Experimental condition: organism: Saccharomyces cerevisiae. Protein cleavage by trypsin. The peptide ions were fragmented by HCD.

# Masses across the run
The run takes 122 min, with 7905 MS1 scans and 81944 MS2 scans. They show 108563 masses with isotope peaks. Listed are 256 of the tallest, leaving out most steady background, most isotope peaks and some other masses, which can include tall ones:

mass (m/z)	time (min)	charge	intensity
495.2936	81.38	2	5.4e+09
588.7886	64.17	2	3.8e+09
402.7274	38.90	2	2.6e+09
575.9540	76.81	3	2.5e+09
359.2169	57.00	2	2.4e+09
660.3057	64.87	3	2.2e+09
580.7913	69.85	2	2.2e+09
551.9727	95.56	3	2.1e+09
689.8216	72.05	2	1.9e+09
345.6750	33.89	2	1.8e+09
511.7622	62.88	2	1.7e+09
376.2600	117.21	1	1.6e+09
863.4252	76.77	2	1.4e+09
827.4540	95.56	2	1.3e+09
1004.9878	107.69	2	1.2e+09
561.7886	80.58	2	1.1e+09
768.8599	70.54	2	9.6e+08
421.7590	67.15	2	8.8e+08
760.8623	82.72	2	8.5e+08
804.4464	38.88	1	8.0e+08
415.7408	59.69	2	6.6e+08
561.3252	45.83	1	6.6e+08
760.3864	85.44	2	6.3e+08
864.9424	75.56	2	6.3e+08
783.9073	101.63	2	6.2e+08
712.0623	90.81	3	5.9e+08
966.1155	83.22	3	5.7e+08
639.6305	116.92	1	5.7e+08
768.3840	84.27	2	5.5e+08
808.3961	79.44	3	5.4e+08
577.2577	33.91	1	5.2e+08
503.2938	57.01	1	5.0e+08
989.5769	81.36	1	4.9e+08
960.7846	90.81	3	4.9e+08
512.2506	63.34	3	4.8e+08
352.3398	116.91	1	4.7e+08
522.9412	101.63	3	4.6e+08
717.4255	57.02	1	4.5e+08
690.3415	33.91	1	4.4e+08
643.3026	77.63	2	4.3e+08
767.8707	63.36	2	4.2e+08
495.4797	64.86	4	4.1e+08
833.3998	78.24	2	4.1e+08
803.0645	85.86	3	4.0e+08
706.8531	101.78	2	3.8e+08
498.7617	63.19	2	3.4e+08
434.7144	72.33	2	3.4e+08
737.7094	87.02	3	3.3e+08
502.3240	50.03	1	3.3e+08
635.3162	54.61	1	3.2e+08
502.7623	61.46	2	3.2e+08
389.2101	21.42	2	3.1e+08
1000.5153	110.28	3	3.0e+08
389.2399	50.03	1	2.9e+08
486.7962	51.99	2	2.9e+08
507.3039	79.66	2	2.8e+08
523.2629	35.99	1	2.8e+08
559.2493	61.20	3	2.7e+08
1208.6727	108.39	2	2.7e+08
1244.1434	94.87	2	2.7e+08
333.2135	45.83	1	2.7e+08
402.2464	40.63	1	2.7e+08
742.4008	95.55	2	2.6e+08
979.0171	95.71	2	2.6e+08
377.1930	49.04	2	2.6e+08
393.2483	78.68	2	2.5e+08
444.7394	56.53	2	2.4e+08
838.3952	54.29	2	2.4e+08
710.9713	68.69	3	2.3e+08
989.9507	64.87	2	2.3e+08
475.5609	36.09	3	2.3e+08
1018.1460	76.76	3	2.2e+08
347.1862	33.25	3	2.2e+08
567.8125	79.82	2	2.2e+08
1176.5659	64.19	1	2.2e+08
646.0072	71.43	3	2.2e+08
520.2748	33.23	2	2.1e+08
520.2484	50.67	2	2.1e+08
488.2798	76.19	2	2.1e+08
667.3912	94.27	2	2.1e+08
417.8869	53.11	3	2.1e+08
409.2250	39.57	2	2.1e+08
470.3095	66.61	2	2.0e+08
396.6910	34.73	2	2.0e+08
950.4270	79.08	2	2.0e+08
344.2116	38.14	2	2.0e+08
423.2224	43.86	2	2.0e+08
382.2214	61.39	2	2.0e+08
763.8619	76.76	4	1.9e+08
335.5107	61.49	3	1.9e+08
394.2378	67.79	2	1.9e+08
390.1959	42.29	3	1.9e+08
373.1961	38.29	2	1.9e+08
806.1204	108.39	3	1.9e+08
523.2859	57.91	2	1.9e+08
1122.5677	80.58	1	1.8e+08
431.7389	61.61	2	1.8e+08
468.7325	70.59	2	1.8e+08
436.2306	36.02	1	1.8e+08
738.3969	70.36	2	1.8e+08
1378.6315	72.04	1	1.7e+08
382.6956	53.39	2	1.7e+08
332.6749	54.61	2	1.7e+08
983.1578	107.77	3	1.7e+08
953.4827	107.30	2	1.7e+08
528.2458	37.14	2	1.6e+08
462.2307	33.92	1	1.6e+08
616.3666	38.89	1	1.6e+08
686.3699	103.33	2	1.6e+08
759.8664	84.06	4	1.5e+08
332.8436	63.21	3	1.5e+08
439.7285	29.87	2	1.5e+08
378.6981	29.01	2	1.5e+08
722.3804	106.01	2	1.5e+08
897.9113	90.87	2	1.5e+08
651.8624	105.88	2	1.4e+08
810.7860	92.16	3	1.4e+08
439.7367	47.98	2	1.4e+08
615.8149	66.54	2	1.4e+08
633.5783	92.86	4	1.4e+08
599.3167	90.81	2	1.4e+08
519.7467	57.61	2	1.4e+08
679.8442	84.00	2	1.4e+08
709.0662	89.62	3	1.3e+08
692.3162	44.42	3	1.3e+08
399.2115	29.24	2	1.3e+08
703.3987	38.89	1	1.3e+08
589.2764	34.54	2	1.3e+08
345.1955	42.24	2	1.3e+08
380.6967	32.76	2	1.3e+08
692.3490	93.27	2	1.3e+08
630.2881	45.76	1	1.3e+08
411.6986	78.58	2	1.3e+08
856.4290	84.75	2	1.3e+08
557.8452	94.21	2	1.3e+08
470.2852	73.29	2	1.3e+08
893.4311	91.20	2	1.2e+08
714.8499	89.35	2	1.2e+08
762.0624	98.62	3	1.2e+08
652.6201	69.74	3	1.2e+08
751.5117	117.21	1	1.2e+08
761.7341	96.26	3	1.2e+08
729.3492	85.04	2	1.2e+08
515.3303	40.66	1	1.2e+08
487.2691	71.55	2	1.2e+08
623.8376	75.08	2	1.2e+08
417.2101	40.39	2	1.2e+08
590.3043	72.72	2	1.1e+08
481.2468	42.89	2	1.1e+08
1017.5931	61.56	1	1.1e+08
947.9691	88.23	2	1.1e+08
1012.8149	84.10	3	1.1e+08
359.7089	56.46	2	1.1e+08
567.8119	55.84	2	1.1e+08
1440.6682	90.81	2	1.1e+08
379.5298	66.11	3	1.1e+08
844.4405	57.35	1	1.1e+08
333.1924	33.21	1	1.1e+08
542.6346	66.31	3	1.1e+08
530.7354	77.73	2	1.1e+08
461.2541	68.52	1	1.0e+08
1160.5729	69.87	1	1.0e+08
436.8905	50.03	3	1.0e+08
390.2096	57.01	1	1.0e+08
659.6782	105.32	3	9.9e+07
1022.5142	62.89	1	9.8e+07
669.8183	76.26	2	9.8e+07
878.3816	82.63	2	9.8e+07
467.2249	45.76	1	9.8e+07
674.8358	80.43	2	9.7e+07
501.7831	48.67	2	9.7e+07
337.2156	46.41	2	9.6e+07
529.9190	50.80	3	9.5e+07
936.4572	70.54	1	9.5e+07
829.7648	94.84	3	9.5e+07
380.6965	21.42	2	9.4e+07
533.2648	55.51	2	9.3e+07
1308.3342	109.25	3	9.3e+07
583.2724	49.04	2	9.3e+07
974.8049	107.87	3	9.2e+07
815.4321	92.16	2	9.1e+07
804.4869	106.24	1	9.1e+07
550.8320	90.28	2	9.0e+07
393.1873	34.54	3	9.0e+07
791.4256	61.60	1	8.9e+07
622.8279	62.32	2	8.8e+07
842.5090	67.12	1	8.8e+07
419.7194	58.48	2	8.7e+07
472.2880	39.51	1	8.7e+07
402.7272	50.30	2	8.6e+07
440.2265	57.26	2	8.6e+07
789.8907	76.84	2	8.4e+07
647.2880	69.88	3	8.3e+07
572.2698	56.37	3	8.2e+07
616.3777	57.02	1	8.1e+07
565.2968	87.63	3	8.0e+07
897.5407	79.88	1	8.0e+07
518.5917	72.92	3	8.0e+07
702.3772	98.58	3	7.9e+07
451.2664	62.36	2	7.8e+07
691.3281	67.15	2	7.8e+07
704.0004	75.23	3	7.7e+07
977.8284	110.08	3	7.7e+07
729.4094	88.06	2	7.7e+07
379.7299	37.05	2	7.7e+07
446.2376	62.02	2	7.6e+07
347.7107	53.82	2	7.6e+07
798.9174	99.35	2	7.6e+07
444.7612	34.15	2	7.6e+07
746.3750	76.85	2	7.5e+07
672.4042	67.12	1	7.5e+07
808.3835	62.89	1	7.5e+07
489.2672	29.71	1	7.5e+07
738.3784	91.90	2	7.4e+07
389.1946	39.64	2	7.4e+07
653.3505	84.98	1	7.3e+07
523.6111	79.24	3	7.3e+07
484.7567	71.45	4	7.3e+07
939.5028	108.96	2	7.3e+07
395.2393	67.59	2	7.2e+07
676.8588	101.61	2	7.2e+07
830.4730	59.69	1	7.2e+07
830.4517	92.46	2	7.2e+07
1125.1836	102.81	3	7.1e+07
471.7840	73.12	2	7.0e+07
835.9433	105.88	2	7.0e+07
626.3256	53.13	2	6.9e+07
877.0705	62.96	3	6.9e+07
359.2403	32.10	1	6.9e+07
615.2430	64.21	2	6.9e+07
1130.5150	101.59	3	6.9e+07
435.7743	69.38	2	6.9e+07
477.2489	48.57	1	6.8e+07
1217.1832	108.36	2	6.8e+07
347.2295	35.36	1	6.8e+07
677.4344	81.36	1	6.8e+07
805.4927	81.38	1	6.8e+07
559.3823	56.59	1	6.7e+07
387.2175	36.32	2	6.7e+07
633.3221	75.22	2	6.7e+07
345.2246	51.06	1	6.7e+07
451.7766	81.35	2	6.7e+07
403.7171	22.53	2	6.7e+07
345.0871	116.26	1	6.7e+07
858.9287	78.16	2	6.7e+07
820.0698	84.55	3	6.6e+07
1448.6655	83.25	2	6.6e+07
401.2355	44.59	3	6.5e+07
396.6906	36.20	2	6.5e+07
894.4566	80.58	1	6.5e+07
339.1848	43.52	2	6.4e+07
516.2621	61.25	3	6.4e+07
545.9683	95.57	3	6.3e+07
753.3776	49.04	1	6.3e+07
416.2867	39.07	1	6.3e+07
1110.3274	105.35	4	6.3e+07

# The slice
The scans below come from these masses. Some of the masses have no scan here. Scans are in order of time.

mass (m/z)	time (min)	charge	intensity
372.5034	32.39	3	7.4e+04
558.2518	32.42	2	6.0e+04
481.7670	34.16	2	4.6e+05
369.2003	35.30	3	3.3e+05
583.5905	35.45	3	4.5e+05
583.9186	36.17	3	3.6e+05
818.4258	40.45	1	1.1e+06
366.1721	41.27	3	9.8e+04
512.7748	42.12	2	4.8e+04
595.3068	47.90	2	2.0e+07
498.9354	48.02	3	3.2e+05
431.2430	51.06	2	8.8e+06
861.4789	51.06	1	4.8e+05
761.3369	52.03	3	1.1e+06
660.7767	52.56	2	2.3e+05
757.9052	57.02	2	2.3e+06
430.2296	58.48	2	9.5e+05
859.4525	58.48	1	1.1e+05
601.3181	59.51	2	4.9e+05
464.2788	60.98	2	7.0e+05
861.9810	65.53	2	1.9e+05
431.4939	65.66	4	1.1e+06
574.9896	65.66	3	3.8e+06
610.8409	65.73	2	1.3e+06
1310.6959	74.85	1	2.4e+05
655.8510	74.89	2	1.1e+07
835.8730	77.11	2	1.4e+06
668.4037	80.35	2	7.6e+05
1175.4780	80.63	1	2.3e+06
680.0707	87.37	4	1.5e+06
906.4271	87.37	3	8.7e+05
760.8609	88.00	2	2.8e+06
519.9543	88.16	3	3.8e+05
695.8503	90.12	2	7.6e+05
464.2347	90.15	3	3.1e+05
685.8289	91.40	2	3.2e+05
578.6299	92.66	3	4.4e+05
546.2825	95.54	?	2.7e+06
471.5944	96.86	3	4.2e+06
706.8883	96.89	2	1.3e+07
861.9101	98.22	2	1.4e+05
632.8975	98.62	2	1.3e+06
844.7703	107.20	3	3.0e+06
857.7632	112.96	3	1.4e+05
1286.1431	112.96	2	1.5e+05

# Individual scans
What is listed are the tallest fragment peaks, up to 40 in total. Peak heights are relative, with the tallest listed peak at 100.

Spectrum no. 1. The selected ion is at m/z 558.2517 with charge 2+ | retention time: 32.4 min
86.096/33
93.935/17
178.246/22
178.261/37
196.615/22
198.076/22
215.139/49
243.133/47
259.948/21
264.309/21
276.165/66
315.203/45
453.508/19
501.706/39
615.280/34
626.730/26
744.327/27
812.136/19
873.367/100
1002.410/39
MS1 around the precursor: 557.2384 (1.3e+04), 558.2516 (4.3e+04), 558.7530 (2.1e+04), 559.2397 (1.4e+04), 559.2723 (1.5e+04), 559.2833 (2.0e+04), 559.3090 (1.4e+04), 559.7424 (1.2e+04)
Rank 1: IEEESHDTR (confidence 99%)
Matched peaks: y_7+ = 873.367, y_2+ = 276.165, a_2+ = 215.139, b_2+ = 243.133, y_8++ = 501.706, y_8+ = 1002.410, y_5+ = 615.280, imm(L/I) = 86.096, y_6+ = 744.327

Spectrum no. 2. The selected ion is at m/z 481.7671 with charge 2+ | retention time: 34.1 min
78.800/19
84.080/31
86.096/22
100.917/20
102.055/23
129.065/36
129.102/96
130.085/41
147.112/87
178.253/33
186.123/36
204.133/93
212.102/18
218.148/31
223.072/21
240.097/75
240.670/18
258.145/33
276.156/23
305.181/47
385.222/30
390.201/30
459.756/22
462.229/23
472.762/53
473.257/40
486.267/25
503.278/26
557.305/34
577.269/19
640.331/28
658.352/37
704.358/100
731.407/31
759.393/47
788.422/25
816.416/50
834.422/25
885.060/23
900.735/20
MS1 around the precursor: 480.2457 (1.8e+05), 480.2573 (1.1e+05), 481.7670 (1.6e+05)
Rank 1: RIDTATTGK (confidence 99%)
Matched peaks: y_1-H2O+ = 129.102, y_2+ = 204.133, y_1+ = 147.112, precursor-H2O++ = 472.762, b_8+ = 816.416, b_7+ = 759.393, y_3+ = 305.181, y_1-NH3+ = 130.085, precursor-NH3++ = 473.257, b_6+ = 658.352, y_2-H2O+ = 186.123, b_5+ = 557.305, a_7+ = 731.407, imm(K-NH3) = 84.080, b_3+ = 385.222, b_6-H2O+ = 640.331, y_8-H2O+ = 788.422, b_4+ = 486.267, imm(L/I) = 86.096

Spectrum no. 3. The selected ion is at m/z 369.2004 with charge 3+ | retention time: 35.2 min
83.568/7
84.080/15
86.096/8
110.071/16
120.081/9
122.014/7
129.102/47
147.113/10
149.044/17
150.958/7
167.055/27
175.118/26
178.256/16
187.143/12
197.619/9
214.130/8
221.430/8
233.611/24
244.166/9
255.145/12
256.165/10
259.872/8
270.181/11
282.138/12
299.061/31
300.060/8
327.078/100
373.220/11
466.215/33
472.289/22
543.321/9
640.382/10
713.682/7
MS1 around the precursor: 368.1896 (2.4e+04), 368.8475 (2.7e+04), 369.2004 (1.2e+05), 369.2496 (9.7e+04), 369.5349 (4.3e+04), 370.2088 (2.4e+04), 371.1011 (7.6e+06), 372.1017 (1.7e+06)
Rank 1: GRHDPAVTPR (confidence 99%)
Matched peaks: b_4+ = 466.215, y_1+ = 175.118, b_4++ = 233.611, y_4+ = 472.289, imm(H) = 110.071, y_2-NH3+ = 255.145, b_5++ = 282.138, y_3+ = 373.220, y_6+ = 640.382, y_5+ = 543.321, b_2+ = 214.130

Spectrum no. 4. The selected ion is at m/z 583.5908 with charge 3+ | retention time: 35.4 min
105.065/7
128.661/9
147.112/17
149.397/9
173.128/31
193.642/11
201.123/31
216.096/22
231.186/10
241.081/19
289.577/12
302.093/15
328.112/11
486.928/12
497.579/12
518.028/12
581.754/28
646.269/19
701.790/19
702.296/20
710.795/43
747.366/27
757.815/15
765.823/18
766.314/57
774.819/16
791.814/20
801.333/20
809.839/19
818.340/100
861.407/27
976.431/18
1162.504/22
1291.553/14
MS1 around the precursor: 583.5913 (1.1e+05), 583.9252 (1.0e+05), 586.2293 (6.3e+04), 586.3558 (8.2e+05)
Rank 1: ISQEEGEDNGGEDNKK (confidence 99%)
Matched peaks: y_15++ = 818.340, y_14-NH3++ = 766.314, y_13++ = 710.795, a_2+ = 173.128, b_2+ = 201.123, y_11++ = 581.754, y_8+ = 861.407, y_7+ = 747.366, internal SQ = 216.096, y_11+ = 1162.504, y_13-H2O++ iso1 = 702.296, y_15-NH3++ = 809.839, y_13-H2O++ = 701.790, y_12++ = 646.269, y_14-H2O++ = 765.823, y_9+ = 976.431, y_1+ = 147.112, y_14++ = 774.819, y_12+ = 1291.553

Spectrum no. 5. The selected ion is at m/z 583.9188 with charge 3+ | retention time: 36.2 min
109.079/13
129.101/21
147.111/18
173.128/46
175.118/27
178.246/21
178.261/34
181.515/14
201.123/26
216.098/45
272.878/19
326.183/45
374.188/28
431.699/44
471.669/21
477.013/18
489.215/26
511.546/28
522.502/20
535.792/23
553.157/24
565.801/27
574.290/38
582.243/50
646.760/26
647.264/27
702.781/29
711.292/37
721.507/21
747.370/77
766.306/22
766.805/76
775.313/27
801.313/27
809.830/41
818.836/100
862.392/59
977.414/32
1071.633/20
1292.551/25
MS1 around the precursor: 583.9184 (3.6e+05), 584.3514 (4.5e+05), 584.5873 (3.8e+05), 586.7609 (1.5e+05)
Relative to scan 4, this peptide measures about 0.98 Da heavier. Recurring here: that scan's b_2+, y_1+ and y_7+. Shifted by that mass, divided by the ion's charge: that scan's y_8+ to 862.392, y_9+ to 977.414, y_11++ to 582.243, y_12++ to 646.760, y_13++ to 711.292.
Rank 1: ISQEEGEDN[Deamidated]GGEDNKK (confidence 99%)
Matched peaks: y_15++ = 818.836, y_7+ = 747.370, y_14-NH3++ = 766.805, y_8+ = 862.392, y_11++ = 582.243, a_2+ = 173.128, internal SQ = 216.098, y_8++ = 431.699, y_15-H2O++ = 809.830, y_13++ = 711.292, y_9+ = 977.414, y_13-NH3++ = 702.781, y_7++ = 374.188, y_14++ = 775.313, y_12++ iso1 = 647.264, y_12++ = 646.760, y_9++ = 489.215, b_2+ = 201.123, y_14-H2O++ = 766.306, y_1-H2O+ = 129.101, y_1+ = 147.111

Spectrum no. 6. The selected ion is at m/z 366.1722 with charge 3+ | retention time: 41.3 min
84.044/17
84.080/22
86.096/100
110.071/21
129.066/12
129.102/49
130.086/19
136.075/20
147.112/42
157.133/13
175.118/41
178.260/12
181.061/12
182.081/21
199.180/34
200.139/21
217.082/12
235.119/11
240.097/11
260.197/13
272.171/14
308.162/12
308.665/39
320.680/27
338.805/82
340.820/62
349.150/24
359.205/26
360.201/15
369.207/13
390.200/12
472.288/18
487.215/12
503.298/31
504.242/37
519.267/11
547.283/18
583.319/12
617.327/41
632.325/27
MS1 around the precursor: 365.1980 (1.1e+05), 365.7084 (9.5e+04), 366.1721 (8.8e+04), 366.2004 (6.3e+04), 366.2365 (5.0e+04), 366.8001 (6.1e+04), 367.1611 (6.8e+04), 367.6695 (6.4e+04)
Rank 1: DEDPHSQIR (confidence 75%)
Matched peaks: imm(L/I) = 86.096, y_1+ = 175.118, y_4+ = 503.298, y_5++ = 320.680, imm(H) = 110.071, imm(E-H2O) = 84.044, y_6-H2O++ = 360.201, y_6++ = 369.207, a_2+ = 217.082

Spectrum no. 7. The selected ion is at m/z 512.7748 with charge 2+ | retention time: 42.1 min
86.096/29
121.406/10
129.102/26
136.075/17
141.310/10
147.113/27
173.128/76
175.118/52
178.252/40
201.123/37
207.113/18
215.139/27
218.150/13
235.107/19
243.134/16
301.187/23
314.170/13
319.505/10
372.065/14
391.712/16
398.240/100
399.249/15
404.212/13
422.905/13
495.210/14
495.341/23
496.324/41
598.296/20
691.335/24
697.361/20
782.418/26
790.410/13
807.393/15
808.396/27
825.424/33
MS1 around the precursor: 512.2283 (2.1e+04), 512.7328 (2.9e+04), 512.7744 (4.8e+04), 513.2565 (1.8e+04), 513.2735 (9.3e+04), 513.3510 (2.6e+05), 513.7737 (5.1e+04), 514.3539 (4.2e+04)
Rank 1: IEAIHNEAK (confidence 99%)
Matched peaks: y_2-NH3+ = 201.123, imm(L/I) = 86.096, a_2+ = 215.139, y_1+ = 147.113, y_7+ = 782.418, y_1-H2O+ = 129.102, y_5+ = 598.296, b_2+ = 243.134, y_7++ = 391.712, b_7+ = 807.393, b_3+ = 314.170, y_2+ = 218.150

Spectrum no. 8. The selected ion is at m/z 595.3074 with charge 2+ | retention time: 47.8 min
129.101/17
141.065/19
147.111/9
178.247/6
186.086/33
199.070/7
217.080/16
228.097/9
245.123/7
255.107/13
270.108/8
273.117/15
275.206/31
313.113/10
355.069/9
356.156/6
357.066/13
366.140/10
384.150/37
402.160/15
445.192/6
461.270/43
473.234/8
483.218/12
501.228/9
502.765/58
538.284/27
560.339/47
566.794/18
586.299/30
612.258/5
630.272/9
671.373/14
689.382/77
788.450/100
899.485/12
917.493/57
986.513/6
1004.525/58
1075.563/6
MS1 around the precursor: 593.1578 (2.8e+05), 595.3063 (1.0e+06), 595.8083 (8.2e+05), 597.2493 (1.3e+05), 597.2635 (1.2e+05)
Rank 1: GGASEVEVGEKK (confidence 99%)
Matched peaks: y_7+ = 788.450, y_6+ = 689.382, y_9+ = 1004.525, y_9++ = 502.765, y_8+ = 917.493, y_5+ = 560.339, y_4+ = 461.270, b_5-H2O+ = 384.150, b_3+ = 186.086, y_2+ = 275.206, precursor-H2O++ = 586.299, y_10++ = 538.284, y_11++ = 566.794, y_1-H2O+ = 129.101, internal SE = 217.080, b_4+ = 273.117, b_5+ = 402.160, y_6-H2O+ = 671.373, b_4-H2O+ = 255.107, b_6-H2O+ = 483.218, y_8-H2O+ = 899.485, b_6+ = 501.228, y_1+ = 147.111, b_7+ = 630.272, a_6+ = 473.234, a_4+ = 245.123, internal SE-H2O = 199.070, internal SEVE = 445.192, y_10+ = 1075.563, y_9-H2O+ = 986.513, b_7-H2O+ = 612.258

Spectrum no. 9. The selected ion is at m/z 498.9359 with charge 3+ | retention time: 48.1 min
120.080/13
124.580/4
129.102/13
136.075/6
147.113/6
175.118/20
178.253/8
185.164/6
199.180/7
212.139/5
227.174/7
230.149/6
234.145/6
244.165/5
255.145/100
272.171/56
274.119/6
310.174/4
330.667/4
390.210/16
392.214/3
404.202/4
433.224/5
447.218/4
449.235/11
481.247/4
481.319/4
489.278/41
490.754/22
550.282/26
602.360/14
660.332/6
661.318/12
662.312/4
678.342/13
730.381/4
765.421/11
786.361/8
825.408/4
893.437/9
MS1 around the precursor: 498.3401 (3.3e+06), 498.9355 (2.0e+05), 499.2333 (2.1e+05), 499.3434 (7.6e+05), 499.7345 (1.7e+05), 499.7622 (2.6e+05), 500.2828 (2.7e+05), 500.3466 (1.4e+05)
Rank 1: KKEESQYIVSQR (confidence 99%)
Matched peaks: y_4+ = 489.278, y_8++ = 490.754, y_1+ = 175.118, y_3+ = 390.210, y_5+ = 602.360, b_2++ = 129.102, y_6+ = 765.421, b_7+ = 893.437, imm(Y) = 136.075, b_7++ = 447.218, b_6+ = 730.381

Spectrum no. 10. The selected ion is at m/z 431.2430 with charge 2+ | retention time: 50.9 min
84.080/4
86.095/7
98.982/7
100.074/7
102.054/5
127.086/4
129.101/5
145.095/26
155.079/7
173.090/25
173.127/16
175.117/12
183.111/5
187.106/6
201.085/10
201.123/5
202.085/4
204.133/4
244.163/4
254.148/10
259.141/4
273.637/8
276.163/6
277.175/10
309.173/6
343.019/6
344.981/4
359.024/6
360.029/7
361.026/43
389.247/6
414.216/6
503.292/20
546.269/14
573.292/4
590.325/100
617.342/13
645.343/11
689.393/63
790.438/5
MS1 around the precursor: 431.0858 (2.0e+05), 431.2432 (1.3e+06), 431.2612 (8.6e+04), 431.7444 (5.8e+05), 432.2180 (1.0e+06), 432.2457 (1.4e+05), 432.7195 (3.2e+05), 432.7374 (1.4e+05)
Rank 1: ATVSNLTR (confidence 99%)
Matched peaks: y_5+ = 590.325, y_6+ = 689.393, a_2+ = 145.095, b_2+ = 173.090, y_4+ = 503.292, internal TV-CO = 173.127, y_1+ = 175.117, b_3-H2O+ = 254.148, b_2-H2O+ = 155.079, imm(L/I) = 86.095, y_3+ = 389.247, y_2+ = 276.163, internal VS = 187.106, y_7+ = 790.438, internal TV-H2O = 183.111, internal TV = 201.123, y_2-NH3+ = 259.141, y_5-NH3+ = 573.292, a_3+ = 244.163

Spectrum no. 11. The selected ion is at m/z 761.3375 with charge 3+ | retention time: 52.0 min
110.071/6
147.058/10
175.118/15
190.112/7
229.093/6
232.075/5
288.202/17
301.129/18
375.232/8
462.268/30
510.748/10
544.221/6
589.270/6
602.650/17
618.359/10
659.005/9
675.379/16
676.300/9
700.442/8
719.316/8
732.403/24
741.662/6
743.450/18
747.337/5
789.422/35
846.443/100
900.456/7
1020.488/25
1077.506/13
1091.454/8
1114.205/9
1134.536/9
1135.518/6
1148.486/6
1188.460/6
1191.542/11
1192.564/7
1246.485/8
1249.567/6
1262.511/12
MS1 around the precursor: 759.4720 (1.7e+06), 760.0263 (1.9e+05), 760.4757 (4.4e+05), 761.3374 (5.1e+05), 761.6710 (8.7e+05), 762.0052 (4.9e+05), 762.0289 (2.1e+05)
Rank 1: HYSSSR[+0.9840]SGGGGGGGGC[+71.0371]GGGGGVSSLR (confidence 40%)
Matched peaks: y_10+ = 846.443, y_9+ = 789.422, y_4+ = 462.268, y_11+ = 1020.488, y_8+ = 732.403, b_2+ = 301.129, y_2+ = 288.202, y_7+ = 675.379, y_1+ = 175.118, y_12+ = 1077.506, b_15+ = 1262.511, y_14+ = 1191.542, y_11++ = 510.748, y_6+ = 618.359, y_13+ = 1134.536, b_6+ = 719.316, y_3+ = 375.232, b_12+ = 1091.454, imm(H) = 110.071, b_13+ = 1148.486, b_4-H2O++ = 229.093, b_14-NH3+ = 1188.460, b_5-H2O+ = 544.221, internal GC[+71.0371] = 232.075

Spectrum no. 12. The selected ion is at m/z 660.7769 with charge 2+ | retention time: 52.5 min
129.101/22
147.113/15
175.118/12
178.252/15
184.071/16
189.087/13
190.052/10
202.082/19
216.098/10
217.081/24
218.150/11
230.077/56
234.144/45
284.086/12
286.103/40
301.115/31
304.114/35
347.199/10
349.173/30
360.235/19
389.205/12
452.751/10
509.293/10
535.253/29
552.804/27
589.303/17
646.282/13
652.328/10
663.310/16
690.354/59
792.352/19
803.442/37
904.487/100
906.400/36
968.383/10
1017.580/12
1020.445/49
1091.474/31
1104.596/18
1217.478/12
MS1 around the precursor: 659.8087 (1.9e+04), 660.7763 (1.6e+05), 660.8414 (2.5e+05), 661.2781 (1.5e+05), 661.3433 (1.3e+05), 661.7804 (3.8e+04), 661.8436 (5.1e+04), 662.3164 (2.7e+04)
Rank 1: NDANNEQWDSK (confidence 99%)
Matched peaks: b_2+ = 230.077, y_8+ = 1020.445, y_2+ = 234.144, y_7+ = 906.400, b_3+ = 301.115, y_9+ = 1091.474, y_3+ = 349.173, y_4+ = 535.253, y_1-H2O+ = 129.101, y_6+ = 792.352, a_2+ = 202.082, y_5+ = 663.310, y_1+ = 147.113, y_5-NH3+ = 646.282, b_3-NH3+ = 284.086
Likely interfering peptide: SESITITNDKGR, 2+, precursor 660.84. Ions: y_1+ = 175.118, b_2+ = 217.081, b_3+ = 304.114, y_3+ = 360.235, y_5+ = 589.303, y_6+ = 690.354, y_7+ = 803.442, y_8+ = 904.487, y_10+ = 1104.596

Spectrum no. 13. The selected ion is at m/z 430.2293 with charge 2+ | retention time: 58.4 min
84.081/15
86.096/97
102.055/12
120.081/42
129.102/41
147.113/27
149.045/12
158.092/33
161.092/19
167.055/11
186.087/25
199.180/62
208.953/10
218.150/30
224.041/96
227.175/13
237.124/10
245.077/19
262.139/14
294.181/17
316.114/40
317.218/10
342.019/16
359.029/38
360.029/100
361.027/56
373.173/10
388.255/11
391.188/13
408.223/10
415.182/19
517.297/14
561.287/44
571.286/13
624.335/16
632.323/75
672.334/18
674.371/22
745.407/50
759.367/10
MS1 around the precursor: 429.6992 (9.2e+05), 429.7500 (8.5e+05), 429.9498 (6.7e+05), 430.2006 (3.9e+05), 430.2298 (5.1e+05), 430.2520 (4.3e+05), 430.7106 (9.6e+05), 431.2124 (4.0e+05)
Rank 1: NAIGLEDK (confidence 99%)
Matched peaks: imm(L/I) = 86.096, y_7+ = 745.407, y_5+ = 561.287, y_1-H2O+ = 129.102, a_2+ = 158.092, y_1+ = 147.113, b_2+ = 186.087, y_6+ = 674.371, internal GLED = 415.182, imm(K-NH3) = 84.081, y_2+ = 262.139, imm(E) = 102.055, y_3-H2O+ = 373.173
Likely interfering peptide: TSTYNFK, 2+, precursor 430.71. Ions: y_2+ = 294.181, y_3+ = 408.223, y_4+ = 571.286, y_5+ = 672.334, y_6+ = 759.367

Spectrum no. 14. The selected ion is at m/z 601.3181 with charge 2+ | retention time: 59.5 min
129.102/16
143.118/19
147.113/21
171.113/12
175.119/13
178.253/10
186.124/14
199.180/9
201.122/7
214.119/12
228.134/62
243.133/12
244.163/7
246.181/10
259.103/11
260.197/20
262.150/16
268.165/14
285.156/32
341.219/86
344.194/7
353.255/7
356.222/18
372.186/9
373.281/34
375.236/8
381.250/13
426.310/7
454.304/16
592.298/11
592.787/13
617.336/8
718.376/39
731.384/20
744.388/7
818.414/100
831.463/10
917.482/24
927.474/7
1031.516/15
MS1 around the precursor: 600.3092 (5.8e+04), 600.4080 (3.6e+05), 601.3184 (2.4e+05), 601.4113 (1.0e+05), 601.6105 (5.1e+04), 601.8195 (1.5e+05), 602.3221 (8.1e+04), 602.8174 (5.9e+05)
Rank 1: GLNVSNNQISR (confidence 99%)
Matched peaks: y_7+ = 818.414, b_3+ = 285.156, y_8+ = 917.482, y_6+ = 731.384, a_2+ = 143.118, y_2+ = 262.150, y_9+ = 1031.516, y_1+ = 175.119, b_2+ = 171.113, y_3+ = 375.236, y_5+ = 617.336

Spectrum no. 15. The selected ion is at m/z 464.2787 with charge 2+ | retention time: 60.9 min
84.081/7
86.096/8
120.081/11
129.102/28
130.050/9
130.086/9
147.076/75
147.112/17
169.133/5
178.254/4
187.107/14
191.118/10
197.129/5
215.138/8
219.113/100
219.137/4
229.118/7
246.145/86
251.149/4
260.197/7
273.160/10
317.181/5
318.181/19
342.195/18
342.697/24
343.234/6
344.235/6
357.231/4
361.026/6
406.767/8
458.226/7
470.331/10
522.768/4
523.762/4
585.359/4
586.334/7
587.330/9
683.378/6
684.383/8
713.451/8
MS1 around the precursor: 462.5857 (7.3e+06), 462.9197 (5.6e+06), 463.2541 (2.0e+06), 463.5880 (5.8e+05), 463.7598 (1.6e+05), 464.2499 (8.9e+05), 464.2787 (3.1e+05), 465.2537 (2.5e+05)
Rank 1: DVKDPILK (confidence 99%)
Matched peaks: y_1-H2O+ = 129.102, y_1+ = 147.112, a_2+ = 187.107, y_4+ = 470.331, y_1-NH3+ = 130.086, imm(L/I) = 86.096, y_6+ = 713.451, y_7++ = 406.767, imm(K-NH3) = 84.081, y_2+ = 260.197, b_4+ = 458.226, y_5+ = 585.359, y_6++ = 357.231

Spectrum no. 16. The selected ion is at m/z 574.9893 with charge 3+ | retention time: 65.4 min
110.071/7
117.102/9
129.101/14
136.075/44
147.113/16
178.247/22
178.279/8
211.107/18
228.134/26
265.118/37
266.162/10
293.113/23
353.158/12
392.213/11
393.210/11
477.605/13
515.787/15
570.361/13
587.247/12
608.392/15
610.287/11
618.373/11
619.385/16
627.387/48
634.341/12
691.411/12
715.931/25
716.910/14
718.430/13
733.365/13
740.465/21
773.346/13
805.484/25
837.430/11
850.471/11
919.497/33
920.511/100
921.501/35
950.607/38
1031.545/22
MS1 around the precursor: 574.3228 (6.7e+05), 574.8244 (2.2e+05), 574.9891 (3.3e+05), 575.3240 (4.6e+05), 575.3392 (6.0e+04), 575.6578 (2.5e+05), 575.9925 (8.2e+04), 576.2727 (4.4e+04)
Rank 1: YESQHKPLLGGGPVIK (confidence 90%)
Matched peaks: y_7+ = 627.387, imm(Y) = 136.075, y_10+ = 950.607, a_2+ = 265.118, internal LGG = 228.134, y_14++ = 715.931, b_2+ = 293.113, y_8+ = 740.465, y_1+ = 147.113, y_12++ = 608.392, y_1-H2O+ = 129.101, y_6+ = 570.361, b_6+ = 773.346, internal SQH = 353.158, imm(H) = 110.071

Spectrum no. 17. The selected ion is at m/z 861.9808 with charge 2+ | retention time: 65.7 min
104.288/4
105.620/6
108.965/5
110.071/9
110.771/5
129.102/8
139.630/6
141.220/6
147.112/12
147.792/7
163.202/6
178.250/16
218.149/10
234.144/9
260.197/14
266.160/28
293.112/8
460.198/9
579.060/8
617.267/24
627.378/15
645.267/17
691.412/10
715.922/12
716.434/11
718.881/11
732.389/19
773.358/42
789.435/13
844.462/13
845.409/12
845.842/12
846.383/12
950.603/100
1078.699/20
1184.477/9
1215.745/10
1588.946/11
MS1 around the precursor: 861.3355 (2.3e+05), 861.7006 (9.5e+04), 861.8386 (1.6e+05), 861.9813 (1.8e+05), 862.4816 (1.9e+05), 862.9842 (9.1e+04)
Same neutral mass as scan 16, in a different charge state and at about the same time. The peaks in common include that scan's b_2+, b_6+, y_1+, y_7+, y_10+ and y_14++.
Rank 1: YESQHKPLLGGGPVIK (confidence 90%)
Matched peaks: y_10+ = 950.603, b_6+ = 773.358, internal HK = 266.160, a_5+ = 617.267, y_11+ = 1078.699, b_14++ = 732.389, b_5+ = 645.267, y_7+ = 627.378, y_2+ = 260.197, y_14++ = 715.922, y_1+ = 147.112, y_12+ = 1215.745, imm(H) = 110.071, b_2+ = 293.112, y_1-H2O+ = 129.102

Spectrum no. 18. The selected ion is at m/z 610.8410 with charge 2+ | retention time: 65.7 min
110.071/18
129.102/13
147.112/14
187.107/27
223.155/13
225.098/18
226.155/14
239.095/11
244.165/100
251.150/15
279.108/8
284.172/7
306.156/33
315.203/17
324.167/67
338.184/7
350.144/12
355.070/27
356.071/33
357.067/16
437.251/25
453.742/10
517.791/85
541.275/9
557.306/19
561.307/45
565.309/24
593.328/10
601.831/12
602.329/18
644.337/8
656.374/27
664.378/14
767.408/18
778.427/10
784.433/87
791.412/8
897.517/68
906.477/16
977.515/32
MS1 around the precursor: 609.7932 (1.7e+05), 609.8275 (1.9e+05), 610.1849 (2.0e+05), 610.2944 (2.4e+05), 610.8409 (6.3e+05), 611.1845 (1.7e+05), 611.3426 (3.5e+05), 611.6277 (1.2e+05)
Rank 1: VSHIQVNQAPK (confidence 99%)
Matched peaks: y_2+ = 244.165, y_7+ = 784.433, y_9++ = 517.791, y_8+ = 897.517, b_3+ = 324.167, y_10++ = 561.307, b_3-H2O+ = 306.156, b_9+ = 977.515, b_2+ = 187.107, y_6+ = 656.374, b_4+ = 437.251, b_5+ = 565.309, y_5+ = 557.306, internal SH = 225.098, y_7-NH3+ = 767.408, imm(H) = 110.071, precursor-NH3++ = 602.329, y_3+ = 315.203, b_8+ = 906.477, internal HI = 251.150, b_6+ = 664.378, y_1+ = 147.112, y_2-H2O+ = 226.155, y_1-H2O+ = 129.102, internal HI-CO = 223.155, precursor-H2O++ = 601.831, b_7+ = 778.427, b_8++ = 453.742, internal SHI = 338.184

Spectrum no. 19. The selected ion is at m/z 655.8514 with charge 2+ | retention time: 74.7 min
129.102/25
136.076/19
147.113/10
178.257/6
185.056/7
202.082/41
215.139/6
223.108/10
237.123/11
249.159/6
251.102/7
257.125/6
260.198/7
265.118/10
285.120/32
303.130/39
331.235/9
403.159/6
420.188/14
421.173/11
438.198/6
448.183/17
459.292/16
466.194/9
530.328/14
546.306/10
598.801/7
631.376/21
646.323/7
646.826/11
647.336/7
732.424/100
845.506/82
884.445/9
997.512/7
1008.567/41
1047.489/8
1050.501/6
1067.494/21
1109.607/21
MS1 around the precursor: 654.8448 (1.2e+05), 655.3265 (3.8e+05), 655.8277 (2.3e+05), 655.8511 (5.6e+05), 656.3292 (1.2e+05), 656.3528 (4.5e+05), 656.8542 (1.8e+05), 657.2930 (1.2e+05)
Rank 1: SNTYITTAGAALK (confidence 99%)
Matched peaks: y_8+ = 732.424, y_9+ = 845.506, b_2+ = 202.082, y_10+ = 1008.567, b_3+ = 303.130, b_3-H2O+ = 285.120, y_1-H2O+ = 129.102, y_7+ = 631.376, y_11+ = 1109.607, imm(Y) = 136.076, b_4-H2O+ = 448.183, y_5+ = 459.292, y_6+ = 530.328, internal TY-CO = 237.123, internal TY = 265.118, y_1+ = 147.113, y_11-H2O++ = 546.306, b_4+ = 466.194, y_3+ = 331.235, b_2-NH3+ = 185.056, y_2+ = 260.198, precursor-NH3++ = 647.336, a_4+ = 438.198, internal IT = 215.139

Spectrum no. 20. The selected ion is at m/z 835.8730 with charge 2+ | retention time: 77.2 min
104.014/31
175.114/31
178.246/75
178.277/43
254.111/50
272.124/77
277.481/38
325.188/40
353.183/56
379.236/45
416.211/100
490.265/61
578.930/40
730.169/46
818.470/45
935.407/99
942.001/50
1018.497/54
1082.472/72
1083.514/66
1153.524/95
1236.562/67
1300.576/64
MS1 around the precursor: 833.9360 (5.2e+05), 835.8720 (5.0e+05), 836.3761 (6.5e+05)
Rank 1: EAAVM[Oxidation]AFGSIM[Oxidation]DGPDK (confidence 90%)
Matched peaks: y_4+ = 416.211, y_9+ = 935.407, y_11+ = 1153.524, b_3+ = 272.124, y_10+ = 1082.472, y_12+ = 1300.576, b_4-H2O+ = 353.183, b_3-H2O+ = 254.111

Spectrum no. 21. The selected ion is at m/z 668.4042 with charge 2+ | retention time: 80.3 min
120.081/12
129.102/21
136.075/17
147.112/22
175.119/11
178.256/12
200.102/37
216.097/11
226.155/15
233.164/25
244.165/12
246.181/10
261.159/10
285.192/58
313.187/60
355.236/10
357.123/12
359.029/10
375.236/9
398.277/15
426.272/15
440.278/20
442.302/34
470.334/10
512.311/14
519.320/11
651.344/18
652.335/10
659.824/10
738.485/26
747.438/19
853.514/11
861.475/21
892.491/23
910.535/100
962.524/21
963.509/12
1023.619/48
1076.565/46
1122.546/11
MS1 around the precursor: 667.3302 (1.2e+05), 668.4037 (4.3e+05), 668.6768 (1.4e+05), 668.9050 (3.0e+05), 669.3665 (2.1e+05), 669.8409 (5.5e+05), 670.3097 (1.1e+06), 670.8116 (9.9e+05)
Rank 1: AAGLIGDAPKPVVK (confidence 99%)
Matched peaks: y_9+ = 910.535, b_4+ = 313.187, a_4+ = 285.192, y_10+ = 1023.619, b_3+ = 200.102, y_4+ = 442.302, y_7+ = 738.485, y_1+ = 147.112, y_1-H2O+ = 129.102, b_8-H2O+ = 651.344, b_5+ = 426.272, a_5+ = 398.277, internal PK = 226.155, y_10++ = 512.311, y_8+ = 853.514, internal AGLI = 355.236, y_2+ = 246.181

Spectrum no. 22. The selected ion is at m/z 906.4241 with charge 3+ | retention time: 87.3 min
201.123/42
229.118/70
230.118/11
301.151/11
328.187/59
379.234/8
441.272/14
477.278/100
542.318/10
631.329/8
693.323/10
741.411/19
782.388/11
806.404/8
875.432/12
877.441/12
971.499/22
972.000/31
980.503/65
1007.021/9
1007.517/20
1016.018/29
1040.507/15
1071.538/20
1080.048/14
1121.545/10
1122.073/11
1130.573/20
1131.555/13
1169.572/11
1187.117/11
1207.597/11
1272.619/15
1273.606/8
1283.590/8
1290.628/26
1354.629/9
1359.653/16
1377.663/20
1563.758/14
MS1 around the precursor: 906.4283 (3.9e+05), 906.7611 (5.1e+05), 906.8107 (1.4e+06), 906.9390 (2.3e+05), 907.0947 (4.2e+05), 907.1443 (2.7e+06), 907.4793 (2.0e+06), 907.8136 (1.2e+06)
Rank 1: GHSHIVQDC[+71.0371]TLTADGAYALSASWDK (confidence 90%)
Matched peaks: y_9+ = 1040.507, y_8+ = 877.441, y_6+ = 693.323, y_13+ = 1354.629, y_12+ = 1283.590, b_6+ = 631.329, y_7+ = 806.404

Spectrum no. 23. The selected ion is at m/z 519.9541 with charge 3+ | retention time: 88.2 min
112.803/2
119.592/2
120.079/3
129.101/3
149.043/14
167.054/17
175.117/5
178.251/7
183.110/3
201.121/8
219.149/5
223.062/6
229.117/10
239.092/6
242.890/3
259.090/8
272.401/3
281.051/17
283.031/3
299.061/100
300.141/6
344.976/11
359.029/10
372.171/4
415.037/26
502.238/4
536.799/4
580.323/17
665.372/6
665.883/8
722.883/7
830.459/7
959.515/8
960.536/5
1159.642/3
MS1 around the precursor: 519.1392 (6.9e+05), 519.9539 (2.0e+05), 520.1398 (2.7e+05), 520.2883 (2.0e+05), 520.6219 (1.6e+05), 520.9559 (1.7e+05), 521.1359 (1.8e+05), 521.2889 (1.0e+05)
Rank 1: IDAVSLEEVDKLAR (confidence 99%)
Matched peaks: y_10++ = 580.323, b_2+ = 229.117, a_2+ = 201.121, y_8+ = 959.515, y_7+ = 830.459, y_13++ = 722.883, y_12++ = 665.372, y_1+ = 175.117, y_9++ = 536.799, y_10+ = 1159.642

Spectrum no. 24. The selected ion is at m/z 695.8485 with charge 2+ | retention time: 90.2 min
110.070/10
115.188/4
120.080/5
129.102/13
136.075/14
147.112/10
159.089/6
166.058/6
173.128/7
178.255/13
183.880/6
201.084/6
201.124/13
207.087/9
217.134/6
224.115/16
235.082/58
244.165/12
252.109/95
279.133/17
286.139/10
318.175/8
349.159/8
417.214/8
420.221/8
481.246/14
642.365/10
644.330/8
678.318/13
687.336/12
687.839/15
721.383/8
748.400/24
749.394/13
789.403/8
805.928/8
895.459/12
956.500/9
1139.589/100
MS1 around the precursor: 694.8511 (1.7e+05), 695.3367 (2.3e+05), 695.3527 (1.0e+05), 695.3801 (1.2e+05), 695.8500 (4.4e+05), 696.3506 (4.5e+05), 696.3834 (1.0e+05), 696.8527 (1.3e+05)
Rank 1: NHPFFSQLSWK (confidence 99%)
Matched peaks: y_9+ = 1139.589, b_2+ = 252.109, b_2-NH3+ = 235.082, y_6+ = 748.400, a_2+ = 224.115, precursor-NH3++ iso1 = 687.839, y_1-H2O+ = 129.102, internal LS = 201.124, precursor-NH3++ = 687.336, y_7+ = 895.459, imm(H) = 110.070, y_1+ = 147.112, b_3+ = 349.159, y_5-NH3+ = 644.330, y_3+ = 420.221, internal LS-CO = 173.128, imm(W) = 159.089, imm(F) = 120.080

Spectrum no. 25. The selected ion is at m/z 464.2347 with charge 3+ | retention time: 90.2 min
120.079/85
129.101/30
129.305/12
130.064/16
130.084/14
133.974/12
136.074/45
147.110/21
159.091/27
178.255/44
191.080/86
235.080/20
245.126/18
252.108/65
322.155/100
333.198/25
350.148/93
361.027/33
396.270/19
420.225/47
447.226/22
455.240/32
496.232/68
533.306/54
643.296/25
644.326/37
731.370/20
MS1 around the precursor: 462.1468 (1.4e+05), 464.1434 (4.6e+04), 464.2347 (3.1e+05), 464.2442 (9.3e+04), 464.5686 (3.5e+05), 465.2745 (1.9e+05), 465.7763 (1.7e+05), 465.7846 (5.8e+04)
The same neutral mass as scan 24, at another charge and at about the same time. The peaks in common include scan 24's b_2+, y_1+ and y_3+.
Rank 1: NHPFFSQLSWK (confidence 99%)
Matched peaks: b_5++ = 322.155, imm(F) = 120.079, b_4+ = 496.232, b_2+ = 252.108, y_4+ = 533.306, y_3+ = 420.225, y_1-H2O+ = 129.101, imm(W) = 159.091, b_5+ = 643.296, y_2+ = 333.198, y_1+ = 147.110, b_2-NH3+ = 235.080, y_6-NH3+ = 731.370, y_1-NH3+ = 130.084

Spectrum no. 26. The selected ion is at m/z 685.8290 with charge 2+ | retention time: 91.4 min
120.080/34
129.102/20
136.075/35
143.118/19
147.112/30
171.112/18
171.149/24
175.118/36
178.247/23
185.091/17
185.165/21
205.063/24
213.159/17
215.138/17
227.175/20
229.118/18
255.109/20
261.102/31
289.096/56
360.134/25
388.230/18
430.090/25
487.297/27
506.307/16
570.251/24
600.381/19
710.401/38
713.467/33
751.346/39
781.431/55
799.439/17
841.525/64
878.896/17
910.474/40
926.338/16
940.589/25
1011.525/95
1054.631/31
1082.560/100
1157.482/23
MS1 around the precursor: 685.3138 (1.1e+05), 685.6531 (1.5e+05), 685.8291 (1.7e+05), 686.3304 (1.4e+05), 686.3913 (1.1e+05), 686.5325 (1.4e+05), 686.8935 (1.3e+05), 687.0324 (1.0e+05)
Rank 1: NC[+71.0371]ATEAGFFAIR (confidence 90%)
Matched peaks: y_10+ = 1082.560, y_9+ = 1011.525, b_2+ = 289.096, y_7+ = 781.431, y_8+ = 910.474, y_6+ = 710.401, y_1+ = 175.118, imm(F) = 120.080, a_2+ = 261.102, b_3+ = 360.134, y_4+ = 506.307
Likely interfering peptide: GM[Oxidation]LNVQLLVVNR, 2+, precursor 686.39. Ions: b_2+ = 205.063, y_3+ = 388.230, y_4+ = 487.297, y_5+ = 600.381, y_6+ = 713.467, y_7+ = 841.525, y_8+ = 940.589, y_9+ = 1054.631

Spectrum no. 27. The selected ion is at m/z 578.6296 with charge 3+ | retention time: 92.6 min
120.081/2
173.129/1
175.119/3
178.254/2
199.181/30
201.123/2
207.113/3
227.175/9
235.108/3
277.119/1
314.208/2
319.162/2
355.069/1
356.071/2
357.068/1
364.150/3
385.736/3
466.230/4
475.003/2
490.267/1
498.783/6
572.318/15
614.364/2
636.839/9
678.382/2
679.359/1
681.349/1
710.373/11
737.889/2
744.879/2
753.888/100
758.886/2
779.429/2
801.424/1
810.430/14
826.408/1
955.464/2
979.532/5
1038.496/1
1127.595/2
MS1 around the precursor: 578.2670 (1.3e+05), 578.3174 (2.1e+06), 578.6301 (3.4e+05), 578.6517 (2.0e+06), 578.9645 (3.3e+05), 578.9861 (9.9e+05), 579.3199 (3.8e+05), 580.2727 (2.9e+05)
Rank 1: LIEHGEFETVIFGDK (confidence 90%)
Matched peaks: a_2+ = 199.181, b_2+ = 227.175, y_4+ = 466.230, imm(F) = 120.081, y_7+ = 779.429, y_3+ = 319.162, internal TVI = 314.208, y_6+ = 678.382, b_9-H2O+ = 1038.496, b_7+ = 826.408

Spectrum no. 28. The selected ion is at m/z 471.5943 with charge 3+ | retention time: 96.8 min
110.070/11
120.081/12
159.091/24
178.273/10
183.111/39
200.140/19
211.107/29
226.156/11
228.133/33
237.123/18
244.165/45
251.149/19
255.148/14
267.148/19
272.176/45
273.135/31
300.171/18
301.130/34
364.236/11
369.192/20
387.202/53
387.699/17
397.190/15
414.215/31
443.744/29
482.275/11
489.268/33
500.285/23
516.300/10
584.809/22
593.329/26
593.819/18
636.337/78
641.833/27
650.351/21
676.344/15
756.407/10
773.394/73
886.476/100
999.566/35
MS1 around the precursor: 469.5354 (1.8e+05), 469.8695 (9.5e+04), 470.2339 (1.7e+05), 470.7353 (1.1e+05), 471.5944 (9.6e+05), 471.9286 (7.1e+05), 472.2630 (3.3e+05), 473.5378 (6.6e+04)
Rank 1: LNWILHFGTSPK (confidence 99%)
Matched peaks: y_8+ = 886.476, y_6+ = 636.337, y_7+ = 773.394, y_7++ = 387.202, y_2+ = 244.165, internal WI-CO = 272.176, y_9+ = 999.566, internal NW = 301.130, b_2+ = 228.133, y_5+ = 489.268, b_3+ = 414.215, internal NW-CO = 273.135, b_2-NH3+ = 211.107, y_8++ = 443.744, y_11-NH3++ = 641.833, y_10++ = 593.329, imm(W) = 159.091, y_9++ = 500.285, y_10-NH3++ = 584.809, y_11++ = 650.351, a_2+ = 200.140, internal WI = 300.171, b_3-NH3+ = 397.190, imm(F) = 120.081, internal ILH = 364.236, y_2-H2O+ = 226.156, imm(H) = 110.070

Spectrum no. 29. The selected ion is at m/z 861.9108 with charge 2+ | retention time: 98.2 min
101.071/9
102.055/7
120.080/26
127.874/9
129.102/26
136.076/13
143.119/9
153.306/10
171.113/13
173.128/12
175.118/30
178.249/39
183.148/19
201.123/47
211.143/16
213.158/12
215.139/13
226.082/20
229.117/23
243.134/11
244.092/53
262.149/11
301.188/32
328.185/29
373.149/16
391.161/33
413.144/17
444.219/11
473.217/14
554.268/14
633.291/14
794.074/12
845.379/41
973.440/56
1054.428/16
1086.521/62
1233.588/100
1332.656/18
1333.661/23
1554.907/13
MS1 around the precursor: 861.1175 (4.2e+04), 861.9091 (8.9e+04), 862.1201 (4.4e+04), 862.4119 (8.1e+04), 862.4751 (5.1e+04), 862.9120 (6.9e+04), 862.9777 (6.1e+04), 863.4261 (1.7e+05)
Rank 1: ENFVFLQYQYESR (confidence 99%)
Matched peaks: y_9+ = 1233.588, y_8+ = 1086.521, y_7+ = 973.440, b_2+ = 244.092, y_6+ = 845.379, b_3+ = 391.161, y_1+ = 175.118, imm(F) = 120.080, y_10+ iso1 = 1333.661, b_2-H2O+ = 226.082, y_10+ = 1332.656, b_3-H2O+ = 373.149, imm(Y) = 136.076, y_2+ = 262.149, imm(Q) = 101.071, a_1+ = 102.055

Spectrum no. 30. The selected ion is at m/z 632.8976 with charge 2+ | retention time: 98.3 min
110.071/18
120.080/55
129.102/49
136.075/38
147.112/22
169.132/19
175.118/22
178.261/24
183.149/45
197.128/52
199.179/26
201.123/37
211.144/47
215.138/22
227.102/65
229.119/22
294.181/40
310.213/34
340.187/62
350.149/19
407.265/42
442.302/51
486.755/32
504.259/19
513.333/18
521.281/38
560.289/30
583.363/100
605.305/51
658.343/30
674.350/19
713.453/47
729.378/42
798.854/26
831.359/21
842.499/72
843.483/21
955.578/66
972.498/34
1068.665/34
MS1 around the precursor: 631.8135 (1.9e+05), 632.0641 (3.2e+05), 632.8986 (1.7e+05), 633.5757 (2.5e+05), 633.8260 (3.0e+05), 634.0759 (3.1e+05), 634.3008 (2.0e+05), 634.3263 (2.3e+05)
Rank 1: VPLIESLAPVVK (confidence 99%)
Matched peaks: y_11++ = 583.363, y_8+ = 842.499, y_9+ = 955.578, b_2+ = 197.128, y_4+ = 442.302, y_1-H2O+ = 129.102, y_7+ = 713.453, y_10+ = 1068.665, b_3+ = 310.213, y_1+ = 147.112, a_2+ = 169.132, y_5+ = 513.333

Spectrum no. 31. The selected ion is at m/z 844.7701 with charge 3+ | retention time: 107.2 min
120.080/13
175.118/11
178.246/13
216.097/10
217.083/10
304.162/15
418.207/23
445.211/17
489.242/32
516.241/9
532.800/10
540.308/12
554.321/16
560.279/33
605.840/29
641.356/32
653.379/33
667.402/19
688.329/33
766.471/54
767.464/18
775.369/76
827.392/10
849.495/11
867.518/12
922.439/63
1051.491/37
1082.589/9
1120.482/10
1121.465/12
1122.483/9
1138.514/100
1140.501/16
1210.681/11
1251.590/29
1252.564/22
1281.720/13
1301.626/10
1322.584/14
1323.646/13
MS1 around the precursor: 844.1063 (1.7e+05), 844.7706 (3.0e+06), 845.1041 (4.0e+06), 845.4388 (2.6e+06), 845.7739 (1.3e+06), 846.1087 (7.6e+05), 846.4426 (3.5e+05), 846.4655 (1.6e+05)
Rank 1: VPETLLITSQQALSEFSQAANER (confidence 99%)
Matched peaks: y_10+ = 1138.514, y_7+ = 775.369, y_8+ = 922.439, b_7+ = 766.471, y_9+ = 1051.491, y_5+ = 560.279, b_6+ = 653.379, y_6+ = 688.329, y_4+ = 489.242, y_11+ = 1251.590, y_3+ = 418.207, internal PETLLI = 667.402, internal PETLL = 554.321, y_2+ = 304.162, b_12+ = 1281.720, imm(F) = 120.080, y_10-NH3+ = 1121.465, b_5+ = 540.308, b_8+ = 867.518, y_1+ = 175.118, b_11+ = 1210.681, b_8-H2O+ = 849.495, internal SQ = 216.097, internal SE = 217.083, y_10-H2O+ = 1120.482, b_10+ = 1082.589

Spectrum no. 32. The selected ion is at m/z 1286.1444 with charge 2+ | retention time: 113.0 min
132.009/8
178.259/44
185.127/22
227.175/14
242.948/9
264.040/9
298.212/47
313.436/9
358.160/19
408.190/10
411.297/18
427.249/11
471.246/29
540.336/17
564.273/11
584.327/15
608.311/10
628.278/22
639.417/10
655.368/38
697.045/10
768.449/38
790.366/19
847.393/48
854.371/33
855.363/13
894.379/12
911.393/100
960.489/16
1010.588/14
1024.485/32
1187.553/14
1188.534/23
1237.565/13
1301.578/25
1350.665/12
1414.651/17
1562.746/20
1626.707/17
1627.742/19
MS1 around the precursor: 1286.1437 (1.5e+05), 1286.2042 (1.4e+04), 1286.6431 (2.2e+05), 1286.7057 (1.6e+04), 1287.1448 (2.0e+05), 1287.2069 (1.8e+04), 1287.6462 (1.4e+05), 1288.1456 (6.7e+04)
Rank 1: AILLEDIIEM[Oxidation]LNYLGPEGYM[Oxidation]NK (confidence 99%)
Matched peaks: y_8+ = 911.393, y_8-CH4SO+ = 847.393, b_3+ = 298.212, b_7+ = 768.449, b_6+ = 655.368, y_7+ = 854.371, y_9+ = 1024.485, internal LLED = 471.246, y_11+ = 1301.578, b_2+ = 185.127, y_5+ = 628.278, internal LED = 358.160, b_4+ = 411.297, y_12+ = 1414.651, b_5+ = 540.336, internal IL = 227.175, y_10+ = 1187.553, b_9+ = 1010.588, y_8-NH3+ = 894.379, y_12-CH4SO+ = 1350.665, y_3+ = 408.190

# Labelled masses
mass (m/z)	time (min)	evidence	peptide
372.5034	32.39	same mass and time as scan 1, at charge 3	IEEESHDTR
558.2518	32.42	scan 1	IEEESHDTR
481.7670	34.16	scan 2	RIDTATTGK
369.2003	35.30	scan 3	GRHDPAVTPR
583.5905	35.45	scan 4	ISQEEGEDNGGEDNKK
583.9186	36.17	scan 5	ISQEEGEDN[Deamidated]GGEDNKK
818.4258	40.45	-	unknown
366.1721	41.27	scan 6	DEDPHSQIR (uncertain)
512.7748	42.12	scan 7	IEAIHNEAK
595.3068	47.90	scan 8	GGASEVEVGEKK
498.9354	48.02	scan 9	KKEESQYIVSQR
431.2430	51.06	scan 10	ATVSNLTR
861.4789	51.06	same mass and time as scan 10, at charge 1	ATVSNLTR
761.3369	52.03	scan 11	HYSSSR[+0.9840]SGGGGGGGGC[+71.0371]GGGGGVSSLR (only a guess)
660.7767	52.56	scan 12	NDANNEQWDSK
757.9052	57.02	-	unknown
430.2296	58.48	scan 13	NAIGLEDK
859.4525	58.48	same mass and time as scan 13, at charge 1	NAIGLEDK
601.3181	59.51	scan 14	GLNVSNNQISR
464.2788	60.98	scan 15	DVKDPILK
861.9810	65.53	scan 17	YESQHKPLLGGGPVIK
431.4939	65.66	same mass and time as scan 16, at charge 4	YESQHKPLLGGGPVIK
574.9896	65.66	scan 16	YESQHKPLLGGGPVIK
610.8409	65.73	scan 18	VSHIQVNQAPK
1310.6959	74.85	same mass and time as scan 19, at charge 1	SNTYITTAGAALK
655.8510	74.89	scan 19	SNTYITTAGAALK
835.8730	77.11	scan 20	EAAVM[Oxidation]AFGSIM[Oxidation]DGPDK
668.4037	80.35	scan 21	AAGLIGDAPKPVVK
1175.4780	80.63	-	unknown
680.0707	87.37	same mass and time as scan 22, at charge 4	GHSHIVQDC[+71.0371]TLTADGAYALSASWDK
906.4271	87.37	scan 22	GHSHIVQDC[+71.0371]TLTADGAYALSASWDK
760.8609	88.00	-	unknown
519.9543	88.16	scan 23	IDAVSLEEVDKLAR
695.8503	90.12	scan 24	NHPFFSQLSWK
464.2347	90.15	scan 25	NHPFFSQLSWK
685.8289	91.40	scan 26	NC[+71.0371]ATEAGFFAIR
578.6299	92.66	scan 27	LIEHGEFETVIFGDK
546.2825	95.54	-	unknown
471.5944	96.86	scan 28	LNWILHFGTSPK
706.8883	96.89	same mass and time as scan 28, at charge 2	LNWILHFGTSPK
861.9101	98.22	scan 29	ENFVFLQYQYESR
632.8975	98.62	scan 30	VPLIESLAPVVK
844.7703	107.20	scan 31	VPETLLITSQQALSEFSQAANER
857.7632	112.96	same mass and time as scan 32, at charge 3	AILLEDIIEM[Oxidation]LNYLGPEGYM[Oxidation]NK
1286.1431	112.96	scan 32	AILLEDIIEM[Oxidation]LNYLGPEGYM[Oxidation]NK